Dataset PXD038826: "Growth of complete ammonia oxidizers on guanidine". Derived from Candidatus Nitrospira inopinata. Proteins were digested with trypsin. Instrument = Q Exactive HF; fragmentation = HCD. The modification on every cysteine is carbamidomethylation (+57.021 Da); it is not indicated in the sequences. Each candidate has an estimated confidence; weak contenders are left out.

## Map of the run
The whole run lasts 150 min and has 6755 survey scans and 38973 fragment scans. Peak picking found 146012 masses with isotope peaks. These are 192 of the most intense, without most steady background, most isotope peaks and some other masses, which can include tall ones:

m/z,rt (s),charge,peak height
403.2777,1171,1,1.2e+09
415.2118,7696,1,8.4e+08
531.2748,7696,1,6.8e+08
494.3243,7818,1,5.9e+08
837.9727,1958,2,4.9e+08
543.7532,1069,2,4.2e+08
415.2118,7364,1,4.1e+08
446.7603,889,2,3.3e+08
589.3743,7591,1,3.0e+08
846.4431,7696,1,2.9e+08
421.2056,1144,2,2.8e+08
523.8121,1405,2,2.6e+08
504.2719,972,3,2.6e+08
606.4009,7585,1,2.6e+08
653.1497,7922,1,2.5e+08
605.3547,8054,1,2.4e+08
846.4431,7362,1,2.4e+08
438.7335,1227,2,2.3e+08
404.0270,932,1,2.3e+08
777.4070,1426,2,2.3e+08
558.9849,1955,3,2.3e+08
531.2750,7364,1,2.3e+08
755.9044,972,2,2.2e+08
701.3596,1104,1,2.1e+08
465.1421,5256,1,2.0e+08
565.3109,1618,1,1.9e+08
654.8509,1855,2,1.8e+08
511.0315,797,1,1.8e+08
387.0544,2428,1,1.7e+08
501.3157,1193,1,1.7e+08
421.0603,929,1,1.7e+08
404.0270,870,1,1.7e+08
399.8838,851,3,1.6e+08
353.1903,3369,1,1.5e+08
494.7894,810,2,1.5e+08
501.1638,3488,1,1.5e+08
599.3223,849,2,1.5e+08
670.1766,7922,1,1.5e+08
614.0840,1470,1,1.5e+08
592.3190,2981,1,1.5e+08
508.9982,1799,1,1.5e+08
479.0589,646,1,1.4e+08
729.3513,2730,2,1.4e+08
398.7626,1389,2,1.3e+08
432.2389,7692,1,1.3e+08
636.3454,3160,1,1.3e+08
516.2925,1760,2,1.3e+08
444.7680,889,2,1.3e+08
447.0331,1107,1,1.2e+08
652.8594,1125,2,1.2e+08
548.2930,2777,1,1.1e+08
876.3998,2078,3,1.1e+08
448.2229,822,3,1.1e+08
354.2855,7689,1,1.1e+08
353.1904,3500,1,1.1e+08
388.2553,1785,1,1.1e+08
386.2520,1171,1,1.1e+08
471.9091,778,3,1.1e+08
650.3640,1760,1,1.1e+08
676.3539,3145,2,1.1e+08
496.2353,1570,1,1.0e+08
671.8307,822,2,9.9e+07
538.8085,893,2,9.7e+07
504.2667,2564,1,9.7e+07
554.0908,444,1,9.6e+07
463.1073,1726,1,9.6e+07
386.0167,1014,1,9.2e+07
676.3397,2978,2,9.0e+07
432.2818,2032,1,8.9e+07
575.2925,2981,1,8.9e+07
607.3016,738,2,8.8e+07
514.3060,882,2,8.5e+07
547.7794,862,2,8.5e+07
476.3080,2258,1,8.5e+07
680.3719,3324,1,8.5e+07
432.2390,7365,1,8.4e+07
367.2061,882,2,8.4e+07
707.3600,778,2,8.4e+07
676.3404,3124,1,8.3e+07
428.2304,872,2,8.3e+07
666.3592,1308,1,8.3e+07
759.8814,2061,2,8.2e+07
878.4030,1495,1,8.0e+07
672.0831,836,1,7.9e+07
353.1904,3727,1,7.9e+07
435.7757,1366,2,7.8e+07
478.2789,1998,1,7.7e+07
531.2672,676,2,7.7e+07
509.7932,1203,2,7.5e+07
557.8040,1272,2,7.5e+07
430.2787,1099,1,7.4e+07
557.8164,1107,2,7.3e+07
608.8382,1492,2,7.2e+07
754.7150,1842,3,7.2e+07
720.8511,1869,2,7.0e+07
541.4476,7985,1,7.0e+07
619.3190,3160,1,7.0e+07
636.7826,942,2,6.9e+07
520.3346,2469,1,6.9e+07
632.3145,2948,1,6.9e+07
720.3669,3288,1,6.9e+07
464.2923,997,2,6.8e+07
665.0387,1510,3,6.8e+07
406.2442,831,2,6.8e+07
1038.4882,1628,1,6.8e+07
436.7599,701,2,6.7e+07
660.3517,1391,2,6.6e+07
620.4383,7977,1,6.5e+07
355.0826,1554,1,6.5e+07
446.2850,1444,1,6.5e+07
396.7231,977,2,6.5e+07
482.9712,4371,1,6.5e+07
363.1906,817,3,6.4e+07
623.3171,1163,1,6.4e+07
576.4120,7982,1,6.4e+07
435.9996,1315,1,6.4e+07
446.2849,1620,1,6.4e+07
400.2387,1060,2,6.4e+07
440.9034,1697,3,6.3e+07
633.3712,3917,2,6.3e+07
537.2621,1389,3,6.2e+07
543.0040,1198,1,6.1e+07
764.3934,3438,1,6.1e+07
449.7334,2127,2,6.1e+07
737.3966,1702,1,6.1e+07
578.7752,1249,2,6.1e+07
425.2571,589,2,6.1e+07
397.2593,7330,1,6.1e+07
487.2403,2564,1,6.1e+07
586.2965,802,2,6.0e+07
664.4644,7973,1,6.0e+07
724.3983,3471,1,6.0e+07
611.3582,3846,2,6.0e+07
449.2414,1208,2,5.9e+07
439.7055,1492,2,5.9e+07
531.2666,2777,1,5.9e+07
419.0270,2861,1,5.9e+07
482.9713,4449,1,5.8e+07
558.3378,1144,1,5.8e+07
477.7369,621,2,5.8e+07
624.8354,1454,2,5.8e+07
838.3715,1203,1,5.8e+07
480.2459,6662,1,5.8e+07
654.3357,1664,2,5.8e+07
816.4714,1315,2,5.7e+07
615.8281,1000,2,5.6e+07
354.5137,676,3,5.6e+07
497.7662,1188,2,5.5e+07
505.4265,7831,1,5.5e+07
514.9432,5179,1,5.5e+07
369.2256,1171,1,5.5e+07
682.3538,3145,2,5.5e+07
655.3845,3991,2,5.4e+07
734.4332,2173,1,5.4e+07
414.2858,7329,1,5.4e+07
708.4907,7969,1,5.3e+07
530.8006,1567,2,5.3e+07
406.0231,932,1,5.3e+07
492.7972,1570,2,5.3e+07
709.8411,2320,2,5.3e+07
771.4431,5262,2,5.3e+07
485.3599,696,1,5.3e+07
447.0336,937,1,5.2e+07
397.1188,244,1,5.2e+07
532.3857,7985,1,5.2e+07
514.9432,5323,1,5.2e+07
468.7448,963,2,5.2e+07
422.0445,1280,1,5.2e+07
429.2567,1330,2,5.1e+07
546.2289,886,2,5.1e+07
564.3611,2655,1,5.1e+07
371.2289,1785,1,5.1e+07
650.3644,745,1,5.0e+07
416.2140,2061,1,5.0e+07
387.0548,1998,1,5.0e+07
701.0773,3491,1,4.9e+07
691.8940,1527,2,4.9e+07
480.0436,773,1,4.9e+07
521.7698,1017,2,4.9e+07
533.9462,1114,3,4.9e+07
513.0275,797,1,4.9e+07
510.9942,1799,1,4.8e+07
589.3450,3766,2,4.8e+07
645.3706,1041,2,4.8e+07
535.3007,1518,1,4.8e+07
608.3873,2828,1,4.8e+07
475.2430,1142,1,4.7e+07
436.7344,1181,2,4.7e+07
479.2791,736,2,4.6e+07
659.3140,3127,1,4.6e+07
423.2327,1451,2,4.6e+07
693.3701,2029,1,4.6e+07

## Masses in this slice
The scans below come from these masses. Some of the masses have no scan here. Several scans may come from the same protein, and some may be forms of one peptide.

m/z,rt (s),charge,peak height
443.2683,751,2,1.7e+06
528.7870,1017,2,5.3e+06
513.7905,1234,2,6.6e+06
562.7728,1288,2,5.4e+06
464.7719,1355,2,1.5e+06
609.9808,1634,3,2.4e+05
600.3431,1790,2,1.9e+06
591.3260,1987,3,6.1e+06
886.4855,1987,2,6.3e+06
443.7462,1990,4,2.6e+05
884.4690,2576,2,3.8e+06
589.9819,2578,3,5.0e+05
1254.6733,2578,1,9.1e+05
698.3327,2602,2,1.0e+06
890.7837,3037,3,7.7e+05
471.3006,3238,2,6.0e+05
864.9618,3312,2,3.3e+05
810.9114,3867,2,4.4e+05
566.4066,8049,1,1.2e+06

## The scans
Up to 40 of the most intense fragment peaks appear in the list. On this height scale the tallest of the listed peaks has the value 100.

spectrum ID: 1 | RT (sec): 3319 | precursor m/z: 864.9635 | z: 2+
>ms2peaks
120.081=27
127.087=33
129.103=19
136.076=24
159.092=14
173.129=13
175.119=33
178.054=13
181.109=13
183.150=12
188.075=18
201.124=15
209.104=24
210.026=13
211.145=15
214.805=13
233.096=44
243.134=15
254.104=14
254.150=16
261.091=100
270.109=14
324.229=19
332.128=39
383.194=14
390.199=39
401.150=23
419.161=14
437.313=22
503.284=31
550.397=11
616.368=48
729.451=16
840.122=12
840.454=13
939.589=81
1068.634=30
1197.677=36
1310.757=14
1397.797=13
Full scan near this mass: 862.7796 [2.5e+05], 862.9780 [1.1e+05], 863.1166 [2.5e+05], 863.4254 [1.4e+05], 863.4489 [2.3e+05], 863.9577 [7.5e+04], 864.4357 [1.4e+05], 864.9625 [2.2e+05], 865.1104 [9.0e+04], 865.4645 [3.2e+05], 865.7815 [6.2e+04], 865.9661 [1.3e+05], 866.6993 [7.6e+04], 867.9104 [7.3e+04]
Plausible peptides:
1. MEASLEEPLILINEK	firm
Source protein: Chaperonin GroEL (groEL, A0A0S4KTZ1, Candidatus Nitrospira)
Identified fragments: {"390.199": "y3", "503.284": "y4", "616.368": "y5", "729.451": "y6", "939.589": "y8", "1068.634": "y9", "1197.677": "y10", "1310.757": "y11", "1397.797": "y12", "261.091": "b2", "332.128": "b3", "419.161": "b4", "129.103": "y1-H2O", "401.150": "b4-H2O", "233.096": "a2", "173.129": "int SL-CO", "183.150": "int PL-CO", "201.124": "int SL", "211.145": "int PL", "243.134": "int LE", "324.229": "int PLI", "437.313": "int PLIL", "550.397": "int PLILI"}

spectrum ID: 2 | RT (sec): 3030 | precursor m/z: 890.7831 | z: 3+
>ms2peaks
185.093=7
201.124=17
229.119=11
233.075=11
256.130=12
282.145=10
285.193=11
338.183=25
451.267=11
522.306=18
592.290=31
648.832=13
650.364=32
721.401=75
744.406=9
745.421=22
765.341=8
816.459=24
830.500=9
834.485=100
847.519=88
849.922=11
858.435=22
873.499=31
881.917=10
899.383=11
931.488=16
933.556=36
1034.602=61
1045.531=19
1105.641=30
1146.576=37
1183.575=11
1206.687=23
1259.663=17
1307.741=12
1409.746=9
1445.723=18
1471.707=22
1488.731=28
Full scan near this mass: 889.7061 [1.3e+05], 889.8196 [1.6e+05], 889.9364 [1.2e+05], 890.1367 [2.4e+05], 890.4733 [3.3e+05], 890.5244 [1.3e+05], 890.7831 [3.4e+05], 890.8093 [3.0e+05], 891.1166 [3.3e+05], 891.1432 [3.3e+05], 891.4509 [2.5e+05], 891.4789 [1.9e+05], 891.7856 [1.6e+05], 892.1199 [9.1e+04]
Plausible peptides:
1. EVASK(+43.01)TSDTAGDGTTTATVLAQAIYR	tentative
Source protein: Chaperonin GroEL (groEL, A0A0S4KTZ1, Candidatus Nitrospira), if the peptide is right
Identified fragments: {"338.183": "y2", "451.267": "y3", "522.306": "y4", "650.364": "y5", "721.401": "y6", "834.485": "y7", "933.556": "y8", "1034.602": "y9", "1105.641": "y10", "1206.687": "y11", "1307.741": "y12", "229.119": "b2", "282.145": "b3-H2O", "201.124": "a2"}

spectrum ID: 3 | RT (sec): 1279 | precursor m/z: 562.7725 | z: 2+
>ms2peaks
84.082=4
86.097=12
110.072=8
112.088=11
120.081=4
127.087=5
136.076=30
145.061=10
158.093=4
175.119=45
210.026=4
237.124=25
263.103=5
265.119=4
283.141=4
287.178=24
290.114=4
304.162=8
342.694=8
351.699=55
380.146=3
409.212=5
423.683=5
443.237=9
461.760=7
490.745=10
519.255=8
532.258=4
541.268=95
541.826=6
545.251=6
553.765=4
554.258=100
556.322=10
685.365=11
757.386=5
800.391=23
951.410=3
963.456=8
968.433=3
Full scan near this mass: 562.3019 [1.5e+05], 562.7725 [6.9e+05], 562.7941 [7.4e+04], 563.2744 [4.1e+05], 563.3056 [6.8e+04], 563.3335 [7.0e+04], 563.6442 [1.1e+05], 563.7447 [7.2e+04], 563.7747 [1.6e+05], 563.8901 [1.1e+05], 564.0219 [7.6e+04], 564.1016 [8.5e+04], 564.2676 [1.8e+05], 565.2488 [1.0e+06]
Plausible peptides:
1. (+43.01)-TYDELRER	good
Source protein: phosphoserine phosphatase (thrH, A0A0S4KN51, Candidatus Nitrospira)
Identified fragments: {"175.119": "y1", "304.162": "y2", "287.178": "y4++", "351.699": "y5++", "409.212": "y6++", "490.745": "y7++", "145.061": "b1", "158.093": "y1-NH3", "443.237": "y3-NH3", "556.322": "y4-NH3", "685.365": "y5-NH3", "342.694": "y5-H2O++", "800.391": "y6-NH3", "963.456": "y7-NH3", "290.114": "b2-H2O", "553.765": "parent-H2O++", "554.258": "parent-NH3++", "86.097": "imm. L/I", "112.088": "imm. R-NH3", "136.076": "imm. Y"}

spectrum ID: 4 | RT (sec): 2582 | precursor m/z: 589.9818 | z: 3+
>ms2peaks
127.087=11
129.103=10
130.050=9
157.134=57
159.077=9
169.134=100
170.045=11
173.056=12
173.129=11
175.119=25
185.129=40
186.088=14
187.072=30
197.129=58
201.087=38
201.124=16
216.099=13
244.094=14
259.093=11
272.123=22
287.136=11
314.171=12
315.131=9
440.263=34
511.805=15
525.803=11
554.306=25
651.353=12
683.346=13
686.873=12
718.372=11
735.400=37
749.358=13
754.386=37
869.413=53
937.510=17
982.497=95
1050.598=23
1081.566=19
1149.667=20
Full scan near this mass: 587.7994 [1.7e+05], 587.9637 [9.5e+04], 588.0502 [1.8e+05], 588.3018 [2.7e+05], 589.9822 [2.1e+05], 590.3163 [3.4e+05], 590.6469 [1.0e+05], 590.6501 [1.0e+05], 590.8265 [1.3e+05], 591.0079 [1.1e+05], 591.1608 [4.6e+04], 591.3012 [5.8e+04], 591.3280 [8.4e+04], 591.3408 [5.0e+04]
Plausible peptides:
1. ALEEPIRQIVTNAGGEA	good
Source protein: Chaperonin GroEL (groEL, A0A0S4KTZ1, Candidatus Nitrospira)
Identified fragments: {"185.129": "b2", "314.171": "b3", "937.510": "b8", "1050.598": "b9", "525.803": "b9++", "1149.667": "b10", "201.087": "y2-H2O", "315.131": "y4-H2O", "157.134": "a2", "186.088": "int AGG", "244.094": "int GGE", "287.136": "int TNA"}

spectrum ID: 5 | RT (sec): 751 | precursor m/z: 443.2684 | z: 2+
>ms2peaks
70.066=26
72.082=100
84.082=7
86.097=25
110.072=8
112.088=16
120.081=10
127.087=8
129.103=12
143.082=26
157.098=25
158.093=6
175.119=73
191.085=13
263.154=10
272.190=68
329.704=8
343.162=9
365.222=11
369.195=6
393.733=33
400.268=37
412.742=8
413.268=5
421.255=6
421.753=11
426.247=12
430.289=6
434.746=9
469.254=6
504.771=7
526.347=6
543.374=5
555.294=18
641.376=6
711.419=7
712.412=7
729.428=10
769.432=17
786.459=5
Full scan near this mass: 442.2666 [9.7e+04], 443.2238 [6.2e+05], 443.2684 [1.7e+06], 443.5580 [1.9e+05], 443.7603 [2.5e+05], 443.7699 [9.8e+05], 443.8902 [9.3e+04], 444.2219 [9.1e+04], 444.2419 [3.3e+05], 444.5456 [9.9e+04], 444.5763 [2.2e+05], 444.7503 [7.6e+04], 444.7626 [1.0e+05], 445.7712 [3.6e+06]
Plausible peptides:
1. VGADIVRR	firm
Source protein: Chaperonin GroEL (groEL, A0A0S4KTZ1, Candidatus Nitrospira)
Identified fragments: {"175.119": "y1", "430.289": "y3", "543.374": "y4", "272.190": "y4++", "329.704": "y5++", "365.222": "y6++", "786.459": "y7", "393.733": "y7++", "157.098": "b2", "343.162": "b4", "711.419": "b7", "158.093": "y1-NH3", "526.347": "y4-NH3", "641.376": "y5-NH3", "712.412": "y6-NH3", "769.432": "y7-NH3", "129.103": "a2", "72.082": "imm. V", "86.097": "imm. L/I", "112.088": "imm. R-NH3"}

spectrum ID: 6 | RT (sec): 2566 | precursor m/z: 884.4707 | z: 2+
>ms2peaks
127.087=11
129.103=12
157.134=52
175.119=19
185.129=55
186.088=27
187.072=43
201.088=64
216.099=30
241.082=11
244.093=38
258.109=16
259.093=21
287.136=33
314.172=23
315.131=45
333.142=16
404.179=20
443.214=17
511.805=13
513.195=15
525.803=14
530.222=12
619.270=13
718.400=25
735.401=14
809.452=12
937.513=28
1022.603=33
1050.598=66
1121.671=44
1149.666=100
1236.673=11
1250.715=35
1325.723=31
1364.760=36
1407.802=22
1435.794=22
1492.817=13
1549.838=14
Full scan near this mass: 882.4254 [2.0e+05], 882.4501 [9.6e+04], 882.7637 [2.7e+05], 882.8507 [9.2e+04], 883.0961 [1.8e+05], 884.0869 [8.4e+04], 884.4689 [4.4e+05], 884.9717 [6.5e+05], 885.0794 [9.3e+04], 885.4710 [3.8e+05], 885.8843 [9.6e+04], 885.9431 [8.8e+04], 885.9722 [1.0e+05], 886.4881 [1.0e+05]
The same neutral mass as scan 4, in a different charge state and at about the same time. Recurring here: that scan's b2, b3, b8, b9, b9++ and b10.
Plausible peptides:
1. ALEEPIRQIVTNAGGEA	firm
Source protein: Chaperonin GroEL (groEL, A0A0S4KTZ1, Candidatus Nitrospira)
Identified fragments: {"333.142": "y4", "404.179": "y5", "619.270": "y7", "1325.723": "y13", "185.129": "b2", "314.172": "b3", "443.214": "b4", "809.452": "b7", "937.513": "b8", "1050.598": "b9", "525.803": "b9++", "1149.666": "b10", "1250.715": "b11", "1364.760": "b12", "1435.794": "b13", "718.400": "b13++", "1492.817": "b14", "1549.838": "b15", "201.088": "y2-H2O", "258.109": "y3-H2O", "315.131": "y4-H2O", "157.134": "a2", "1022.603": "a9", "1121.671": "a10", "1407.802": "a13", "186.088": "int NA", "187.072": "int GE", "216.099": "int TN", "241.082": "int EE-H2O", "244.093": "int GGE", "259.093": "int EE", "287.136": "int TNA"}

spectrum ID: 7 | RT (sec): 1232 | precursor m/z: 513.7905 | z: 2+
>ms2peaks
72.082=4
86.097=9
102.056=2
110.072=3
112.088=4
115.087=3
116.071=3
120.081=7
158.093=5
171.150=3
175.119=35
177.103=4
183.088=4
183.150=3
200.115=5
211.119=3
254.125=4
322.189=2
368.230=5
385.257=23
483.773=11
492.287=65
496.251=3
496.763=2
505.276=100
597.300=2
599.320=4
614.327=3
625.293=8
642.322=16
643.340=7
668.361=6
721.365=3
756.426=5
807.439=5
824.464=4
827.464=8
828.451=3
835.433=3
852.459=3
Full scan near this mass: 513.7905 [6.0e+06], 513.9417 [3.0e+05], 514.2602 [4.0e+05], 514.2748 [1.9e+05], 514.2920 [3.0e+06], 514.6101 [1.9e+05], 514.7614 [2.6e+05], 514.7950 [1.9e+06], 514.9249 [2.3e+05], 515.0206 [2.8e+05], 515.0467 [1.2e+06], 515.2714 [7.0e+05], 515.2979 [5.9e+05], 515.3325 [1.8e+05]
Plausible peptides:
1. (+43.01)-RALEEPIR	good
Source protein: Chaperonin GroEL (groEL, A0A0S4KTZ1, Candidatus Nitrospira)
Identified fragments: {"175.119": "y1", "385.257": "y3", "643.340": "y5", "756.426": "y6", "827.464": "y7", "200.115": "b1", "642.322": "b5", "852.459": "b7", "158.093": "y1-NH3", "368.230": "y3-NH3", "254.125": "b2-NH3", "496.251": "b4-NH3", "625.293": "b5-NH3", "721.365": "b6-H2O", "835.433": "b7-NH3", "614.327": "a5", "824.464": "a7", "505.276": "parent-NH3++", "86.097": "imm. L/I", "102.056": "imm. E", "112.088": "imm. R-NH3"}

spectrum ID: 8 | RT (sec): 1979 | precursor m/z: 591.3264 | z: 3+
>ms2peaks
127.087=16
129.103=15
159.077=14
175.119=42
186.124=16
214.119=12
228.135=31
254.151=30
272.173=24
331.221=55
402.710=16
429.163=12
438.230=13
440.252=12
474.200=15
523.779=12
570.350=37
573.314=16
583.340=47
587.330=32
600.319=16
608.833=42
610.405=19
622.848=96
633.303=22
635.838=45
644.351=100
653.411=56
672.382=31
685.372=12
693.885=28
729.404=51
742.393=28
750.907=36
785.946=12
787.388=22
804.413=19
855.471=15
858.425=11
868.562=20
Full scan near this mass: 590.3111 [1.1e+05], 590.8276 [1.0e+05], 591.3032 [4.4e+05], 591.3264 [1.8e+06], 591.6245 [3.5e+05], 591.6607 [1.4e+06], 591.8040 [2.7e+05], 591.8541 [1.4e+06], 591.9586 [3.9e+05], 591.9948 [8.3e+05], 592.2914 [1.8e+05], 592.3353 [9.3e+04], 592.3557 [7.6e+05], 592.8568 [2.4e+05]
Plausible peptides:
1. GTLNVAAVK(+43.01)APGFGDRR	good
Source protein: Chaperonin GroEL (groEL, A0A0S4KTZ1, Candidatus Nitrospira)
Identified fragments: {"175.119": "y1", "331.221": "y2", "804.413": "y7", "402.710": "y7++", "438.230": "y8++", "523.779": "y9++", "573.314": "y10++", "608.833": "y11++", "644.351": "y12++", "693.885": "y13++", "750.907": "y14++", "159.077": "b2", "787.388": "y7-NH3", "858.425": "y8-NH3", "600.319": "y11-NH3++", "635.838": "y12-NH3++", "685.372": "y13-NH3++", "742.393": "y14-NH3++", "254.151": "b3-H2O", "186.124": "int NV-CO", "214.119": "int NV", "228.135": "int LN", "474.200": "int PGFGD"}

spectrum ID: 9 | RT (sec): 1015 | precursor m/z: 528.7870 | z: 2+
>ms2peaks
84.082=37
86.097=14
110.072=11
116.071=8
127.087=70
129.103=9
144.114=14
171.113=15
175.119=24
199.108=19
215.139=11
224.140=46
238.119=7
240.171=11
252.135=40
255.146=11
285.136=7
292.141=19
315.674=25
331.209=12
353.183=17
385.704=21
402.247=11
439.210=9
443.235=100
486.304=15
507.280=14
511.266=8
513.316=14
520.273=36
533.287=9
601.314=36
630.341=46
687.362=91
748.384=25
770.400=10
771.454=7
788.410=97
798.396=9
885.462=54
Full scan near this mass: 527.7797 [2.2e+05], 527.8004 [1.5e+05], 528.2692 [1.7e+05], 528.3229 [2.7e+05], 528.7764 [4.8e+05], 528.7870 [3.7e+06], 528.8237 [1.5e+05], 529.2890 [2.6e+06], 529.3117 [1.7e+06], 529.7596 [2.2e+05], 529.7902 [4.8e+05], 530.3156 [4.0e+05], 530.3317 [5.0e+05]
Plausible peptides:
1. K(+43.01)PTGPMAGVR	tentative
2. (+43.01)-KPTGPMAGVR	speculative
These differ only in where the modification sits.
Source protein: Uncharacterized protein (NITINOP_1301, A0A0S4KV62, Candidatus Nitrospira)
Identified fragments (first sequence): {"175.119": "y1", "331.209": "y3", "402.247": "y4", "533.287": "y5", "630.341": "y6", "315.674": "y6++", "687.362": "y7", "788.410": "y8", "885.462": "y9", "443.235": "y9++", "770.400": "y8-H2O", "385.704": "y8-H2O++", "252.135": "b2-NH3", "353.183": "b3-NH3", "144.114": "a1", "520.273": "parent-NH3++", "171.113": "int PT-CO", "199.108": "int PT"}

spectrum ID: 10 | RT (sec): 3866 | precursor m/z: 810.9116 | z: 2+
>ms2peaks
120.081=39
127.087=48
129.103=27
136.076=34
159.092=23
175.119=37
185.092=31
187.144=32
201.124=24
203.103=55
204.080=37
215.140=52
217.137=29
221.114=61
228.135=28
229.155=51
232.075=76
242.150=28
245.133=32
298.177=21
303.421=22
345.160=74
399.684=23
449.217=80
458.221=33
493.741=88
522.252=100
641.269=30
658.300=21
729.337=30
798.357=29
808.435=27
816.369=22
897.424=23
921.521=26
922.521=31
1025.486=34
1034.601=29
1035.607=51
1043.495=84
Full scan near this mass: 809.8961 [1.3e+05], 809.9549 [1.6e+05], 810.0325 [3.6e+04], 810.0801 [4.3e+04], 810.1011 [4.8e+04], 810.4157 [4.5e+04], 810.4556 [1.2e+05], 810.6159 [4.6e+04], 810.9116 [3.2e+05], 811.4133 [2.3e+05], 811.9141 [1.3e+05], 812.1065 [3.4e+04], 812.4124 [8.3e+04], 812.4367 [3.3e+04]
Plausible peptides:
1. CALQNAASVAGLMLTT	good
Source protein: Chaperonin GroEL (groEL, A0A0S4KTZ1, Candidatus Nitrospira)
Identified fragments: {"221.114": "y2", "232.075": "b2", "345.160": "b3", "658.300": "b6", "729.337": "b7", "816.369": "b8", "1043.495": "b11", "203.103": "y2-H2O", "641.269": "b6-NH3", "798.357": "b8-H2O", "897.424": "b9-H2O", "1025.486": "b11-H2O", "204.080": "a2", "228.135": "int VAG", "242.150": "int AGL"}

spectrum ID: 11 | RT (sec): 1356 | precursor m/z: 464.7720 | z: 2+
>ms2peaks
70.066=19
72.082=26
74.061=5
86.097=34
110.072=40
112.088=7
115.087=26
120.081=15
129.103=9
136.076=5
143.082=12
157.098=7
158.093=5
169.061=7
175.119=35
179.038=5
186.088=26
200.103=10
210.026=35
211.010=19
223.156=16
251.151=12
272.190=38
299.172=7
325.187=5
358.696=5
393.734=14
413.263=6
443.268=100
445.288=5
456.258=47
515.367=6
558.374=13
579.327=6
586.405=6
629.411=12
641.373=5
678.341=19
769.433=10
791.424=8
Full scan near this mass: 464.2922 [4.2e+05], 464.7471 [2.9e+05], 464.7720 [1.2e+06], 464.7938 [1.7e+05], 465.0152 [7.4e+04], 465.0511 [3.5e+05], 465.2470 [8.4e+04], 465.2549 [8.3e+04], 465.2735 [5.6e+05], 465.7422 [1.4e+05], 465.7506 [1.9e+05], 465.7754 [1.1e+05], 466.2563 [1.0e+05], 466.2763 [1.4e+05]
Compared with scan 5, this peptide measures about 43.01 Da heavier. Shared peaks include scan 5's y1, y4++ and y7++. Shifted by that mass: that scan's b2 to 200.103.
Plausible peptides:
1. (+43.01)-VGADIVRR	good
Source protein: Chaperonin GroEL (groEL, A0A0S4KTZ1, Candidatus Nitrospira)
Identified fragments: {"175.119": "y1", "272.190": "y4++", "393.734": "y7++", "143.082": "b1", "200.103": "b2", "158.093": "y1-NH3", "413.263": "y3-NH3", "641.373": "y5-NH3", "769.433": "y7-NH3", "115.087": "a1", "456.258": "parent-NH3++", "72.082": "imm. V", "86.097": "imm. L/I", "112.088": "imm. R-NH3"}

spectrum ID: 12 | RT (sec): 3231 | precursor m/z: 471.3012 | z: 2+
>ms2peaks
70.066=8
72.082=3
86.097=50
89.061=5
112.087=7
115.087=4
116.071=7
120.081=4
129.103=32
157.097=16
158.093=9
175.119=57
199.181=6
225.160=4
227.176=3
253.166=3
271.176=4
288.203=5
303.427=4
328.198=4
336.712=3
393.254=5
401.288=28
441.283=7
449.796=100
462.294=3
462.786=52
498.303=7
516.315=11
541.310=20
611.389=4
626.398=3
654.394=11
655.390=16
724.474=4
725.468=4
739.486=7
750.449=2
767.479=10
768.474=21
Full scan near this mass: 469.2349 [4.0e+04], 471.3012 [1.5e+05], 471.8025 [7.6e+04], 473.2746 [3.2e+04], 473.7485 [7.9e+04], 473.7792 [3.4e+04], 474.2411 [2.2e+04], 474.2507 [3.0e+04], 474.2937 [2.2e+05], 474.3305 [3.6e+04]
Plausible peptides:
1. IGVRDLLR	firm
Source protein: (Glutamate-ammonia-ligase) adenylyltransferase, subunit B (glnEb, A0A0S4KTV8, Candidatus Nitrospira)
Identified fragments: {"175.119": "y1", "288.203": "y2", "401.288": "y3", "516.315": "y4", "336.712": "y5++", "541.310": "b5", "654.394": "b6", "767.479": "b7", "158.093": "y1-NH3", "271.176": "y2-NH3", "498.303": "y4-H2O", "655.390": "y5-NH3", "328.198": "y5-NH3++", "750.449": "b7-NH3", "626.398": "a6", "739.486": "a7", "462.294": "parent-H2O++", "462.786": "parent-NH3++", "129.103": "int GV-CO", "157.097": "int GV", "199.181": "int LL-CO", "227.176": "int LL", "72.082": "imm. V", "86.097": "imm. L/I", "112.087": "imm. R-NH3"}

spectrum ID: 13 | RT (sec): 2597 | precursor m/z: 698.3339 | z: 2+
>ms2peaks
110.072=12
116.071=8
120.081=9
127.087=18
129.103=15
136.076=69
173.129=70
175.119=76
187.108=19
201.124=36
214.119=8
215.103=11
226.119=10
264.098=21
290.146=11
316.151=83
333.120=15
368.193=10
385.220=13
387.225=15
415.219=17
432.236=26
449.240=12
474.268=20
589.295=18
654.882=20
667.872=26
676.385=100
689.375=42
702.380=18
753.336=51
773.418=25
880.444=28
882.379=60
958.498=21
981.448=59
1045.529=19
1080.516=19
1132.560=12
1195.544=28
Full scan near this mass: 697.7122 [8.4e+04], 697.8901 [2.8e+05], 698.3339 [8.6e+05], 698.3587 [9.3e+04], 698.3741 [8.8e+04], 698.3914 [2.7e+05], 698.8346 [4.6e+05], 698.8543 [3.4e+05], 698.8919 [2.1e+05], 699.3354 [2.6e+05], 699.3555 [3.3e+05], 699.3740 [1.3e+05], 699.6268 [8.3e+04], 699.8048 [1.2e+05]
Plausible peptides:
1. SLDVVEGMQFDR	firm
Source protein: Chaperonin GroEL (groEL, A0A0S4KTZ1, Candidatus Nitrospira)
Identified fragments: {"175.119": "y1", "290.146": "y2", "753.336": "y6", "882.379": "y7", "981.448": "y8", "1080.516": "y9", "1195.544": "y10", "201.124": "b2", "316.151": "b3", "415.219": "b4", "173.129": "a2", "387.225": "a4", "187.108": "int DV-CO", "215.103": "int DV", "120.081": "imm. F"}

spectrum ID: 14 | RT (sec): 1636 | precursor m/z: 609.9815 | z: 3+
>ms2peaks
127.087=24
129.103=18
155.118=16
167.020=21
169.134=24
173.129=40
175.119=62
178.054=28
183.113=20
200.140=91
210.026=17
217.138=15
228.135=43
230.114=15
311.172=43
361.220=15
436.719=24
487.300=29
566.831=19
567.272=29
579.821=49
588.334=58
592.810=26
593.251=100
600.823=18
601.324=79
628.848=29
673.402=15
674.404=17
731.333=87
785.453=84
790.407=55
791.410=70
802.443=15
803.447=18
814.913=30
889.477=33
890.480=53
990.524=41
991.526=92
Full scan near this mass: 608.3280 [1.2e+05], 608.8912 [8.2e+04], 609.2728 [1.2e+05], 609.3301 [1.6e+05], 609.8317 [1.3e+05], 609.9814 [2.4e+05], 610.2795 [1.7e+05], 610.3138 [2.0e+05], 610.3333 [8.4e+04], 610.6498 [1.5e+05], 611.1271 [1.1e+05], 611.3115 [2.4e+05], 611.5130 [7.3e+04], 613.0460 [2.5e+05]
Plausible peptides:
1. RSSLDGDPSQPVLDVSR	fair
Source protein: Outer membrane protein beta-barrel domain-containing protein (NITINOP_0838, A0A0S4KP83, Candidatus Nitrospira), if the peptide is right
Identified fragments: {"175.119": "y1", "361.220": "y3", "785.453": "y7", "731.333": "b7", "230.114": "y4-NH3++"}

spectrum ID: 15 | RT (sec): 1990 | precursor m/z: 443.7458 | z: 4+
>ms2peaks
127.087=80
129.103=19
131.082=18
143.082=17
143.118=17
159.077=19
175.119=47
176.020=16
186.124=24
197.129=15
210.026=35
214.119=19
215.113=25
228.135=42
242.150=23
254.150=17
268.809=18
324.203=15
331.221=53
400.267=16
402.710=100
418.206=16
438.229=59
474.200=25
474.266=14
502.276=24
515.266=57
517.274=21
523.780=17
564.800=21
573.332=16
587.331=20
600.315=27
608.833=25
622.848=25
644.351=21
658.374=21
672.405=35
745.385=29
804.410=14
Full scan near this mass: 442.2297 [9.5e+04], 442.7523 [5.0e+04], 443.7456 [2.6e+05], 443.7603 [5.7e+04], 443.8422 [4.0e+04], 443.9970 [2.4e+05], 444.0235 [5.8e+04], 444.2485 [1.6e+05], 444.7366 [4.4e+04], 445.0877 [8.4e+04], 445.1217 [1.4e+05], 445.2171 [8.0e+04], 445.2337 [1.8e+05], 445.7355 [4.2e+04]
The same neutral mass as scan 8, at another charge and at about the same time. The peaks in common include that scan's y1, y2, y7, y7++, y8++, y9++, y11++ and y12++.
Plausible peptides:
1. GTLNVAAVK(+43.01)APGFGDRR	fair
Source protein: Chaperonin GroEL (groEL, A0A0S4KTZ1, Candidatus Nitrospira), if the peptide is right
Identified fragments: {"175.119": "y1", "331.221": "y2", "804.410": "y7", "402.710": "y7++", "268.809": "y7+++", "438.229": "y8++", "523.780": "y9++", "608.833": "y11++", "644.351": "y12++", "159.077": "b2", "215.113": "y3-NH3++", "515.266": "y9-NH3++", "564.800": "y10-NH3++", "600.315": "y11-NH3++", "254.150": "b3-H2O", "131.082": "a2", "143.082": "int AA", "186.124": "int NV-CO", "214.119": "int NV", "228.135": "int LN", "242.150": "int VAA", "474.200": "int PGFGD"}

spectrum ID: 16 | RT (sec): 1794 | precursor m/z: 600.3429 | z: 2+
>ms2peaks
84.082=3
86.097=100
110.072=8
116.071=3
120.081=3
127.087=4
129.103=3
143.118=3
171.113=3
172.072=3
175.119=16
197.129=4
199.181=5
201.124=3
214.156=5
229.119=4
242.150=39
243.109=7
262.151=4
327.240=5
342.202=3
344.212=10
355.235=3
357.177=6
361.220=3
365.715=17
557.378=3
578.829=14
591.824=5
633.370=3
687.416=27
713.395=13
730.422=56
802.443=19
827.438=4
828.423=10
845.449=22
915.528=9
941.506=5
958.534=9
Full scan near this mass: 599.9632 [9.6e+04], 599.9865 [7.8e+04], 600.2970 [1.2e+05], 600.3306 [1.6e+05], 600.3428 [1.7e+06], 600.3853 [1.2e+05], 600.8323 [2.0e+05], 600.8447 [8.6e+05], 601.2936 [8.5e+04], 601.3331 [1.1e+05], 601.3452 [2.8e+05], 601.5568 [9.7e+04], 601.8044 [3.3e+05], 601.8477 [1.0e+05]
Plausible peptides:
1. AGIIDPTK(+43.01)VSR	good
Source protein: Chaperonin GroEL (groEL, A0A0S4KTZ1, Candidatus Nitrospira)
Identified fragments: {"175.119": "y1", "262.151": "y2", "361.220": "y3", "633.370": "y5", "730.422": "y6", "365.715": "y6++", "845.449": "y7", "958.534": "y8", "242.150": "b3", "355.235": "b4", "713.395": "y6-NH3", "827.438": "y7-H2O", "828.423": "y7-NH3", "941.506": "y8-NH3", "214.156": "a3", "327.240": "a4", "591.824": "parent-NH3++", "143.118": "int GI-CO", "171.113": "int GI", "201.124": "int ID-CO", "229.119": "int ID", "342.202": "int IID", "86.097": "imm. L/I"}

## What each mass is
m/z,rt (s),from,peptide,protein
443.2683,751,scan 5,VGADIVRR,groEL
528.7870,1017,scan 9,K(+43.01)PTGPMAGVR (site uncertain),Uncharacterized protein (A0A0S4KV62)
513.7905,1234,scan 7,(+43.01)-RALEEPIR,groEL
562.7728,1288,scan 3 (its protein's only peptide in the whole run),(+43.01)-TYDELRER,thrH (rests on one peptide)
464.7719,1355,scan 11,(+43.01)-VGADIVRR,groEL
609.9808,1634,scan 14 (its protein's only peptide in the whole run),RSSLDGDPSQPVLDVSR (uncertain),"Outer membrane protein beta-barrel domain-containing protein (A0A0S4KP83), if the peptide is right (rests on one peptide)"
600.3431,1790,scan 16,AGIIDPTK(+43.01)VSR,groEL
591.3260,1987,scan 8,GTLNVAAVK(+43.01)APGFGDRR,groEL
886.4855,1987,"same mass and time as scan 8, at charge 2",GTLNVAAVK(+43.01)APGFGDRR,groEL
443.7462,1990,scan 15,GTLNVAAVK(+43.01)APGFGDRR (uncertain),"groEL, if the peptide is right"
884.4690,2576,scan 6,ALEEPIRQIVTNAGGEA,groEL
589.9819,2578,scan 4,ALEEPIRQIVTNAGGEA,groEL
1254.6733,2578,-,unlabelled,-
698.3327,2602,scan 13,SLDVVEGMQFDR,groEL
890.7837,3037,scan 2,EVASK(+43.01)TSDTAGDGTTTATVLAQAIYR (only a guess),"groEL, if the peptide is right"
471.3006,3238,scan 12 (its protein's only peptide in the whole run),IGVRDLLR,glnEb (rests on one peptide)
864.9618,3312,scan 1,MEASLEEPLILINEK,groEL
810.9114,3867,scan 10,CALQNAASVAGLMLTT,groEL
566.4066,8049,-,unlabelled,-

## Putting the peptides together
- Scans 1, 4, 5, 6, 7, 8, 10, 11, 13 and 16: 8 peptides of Chaperonin GroEL (groEL, A0A0S4KTZ1, Candidatus Nitrospira). These scans cover residues 185-196, 210-224, 268-284, 437-461 and 491-517 of its 545 residues. Scans 2 and 15 may belong here too.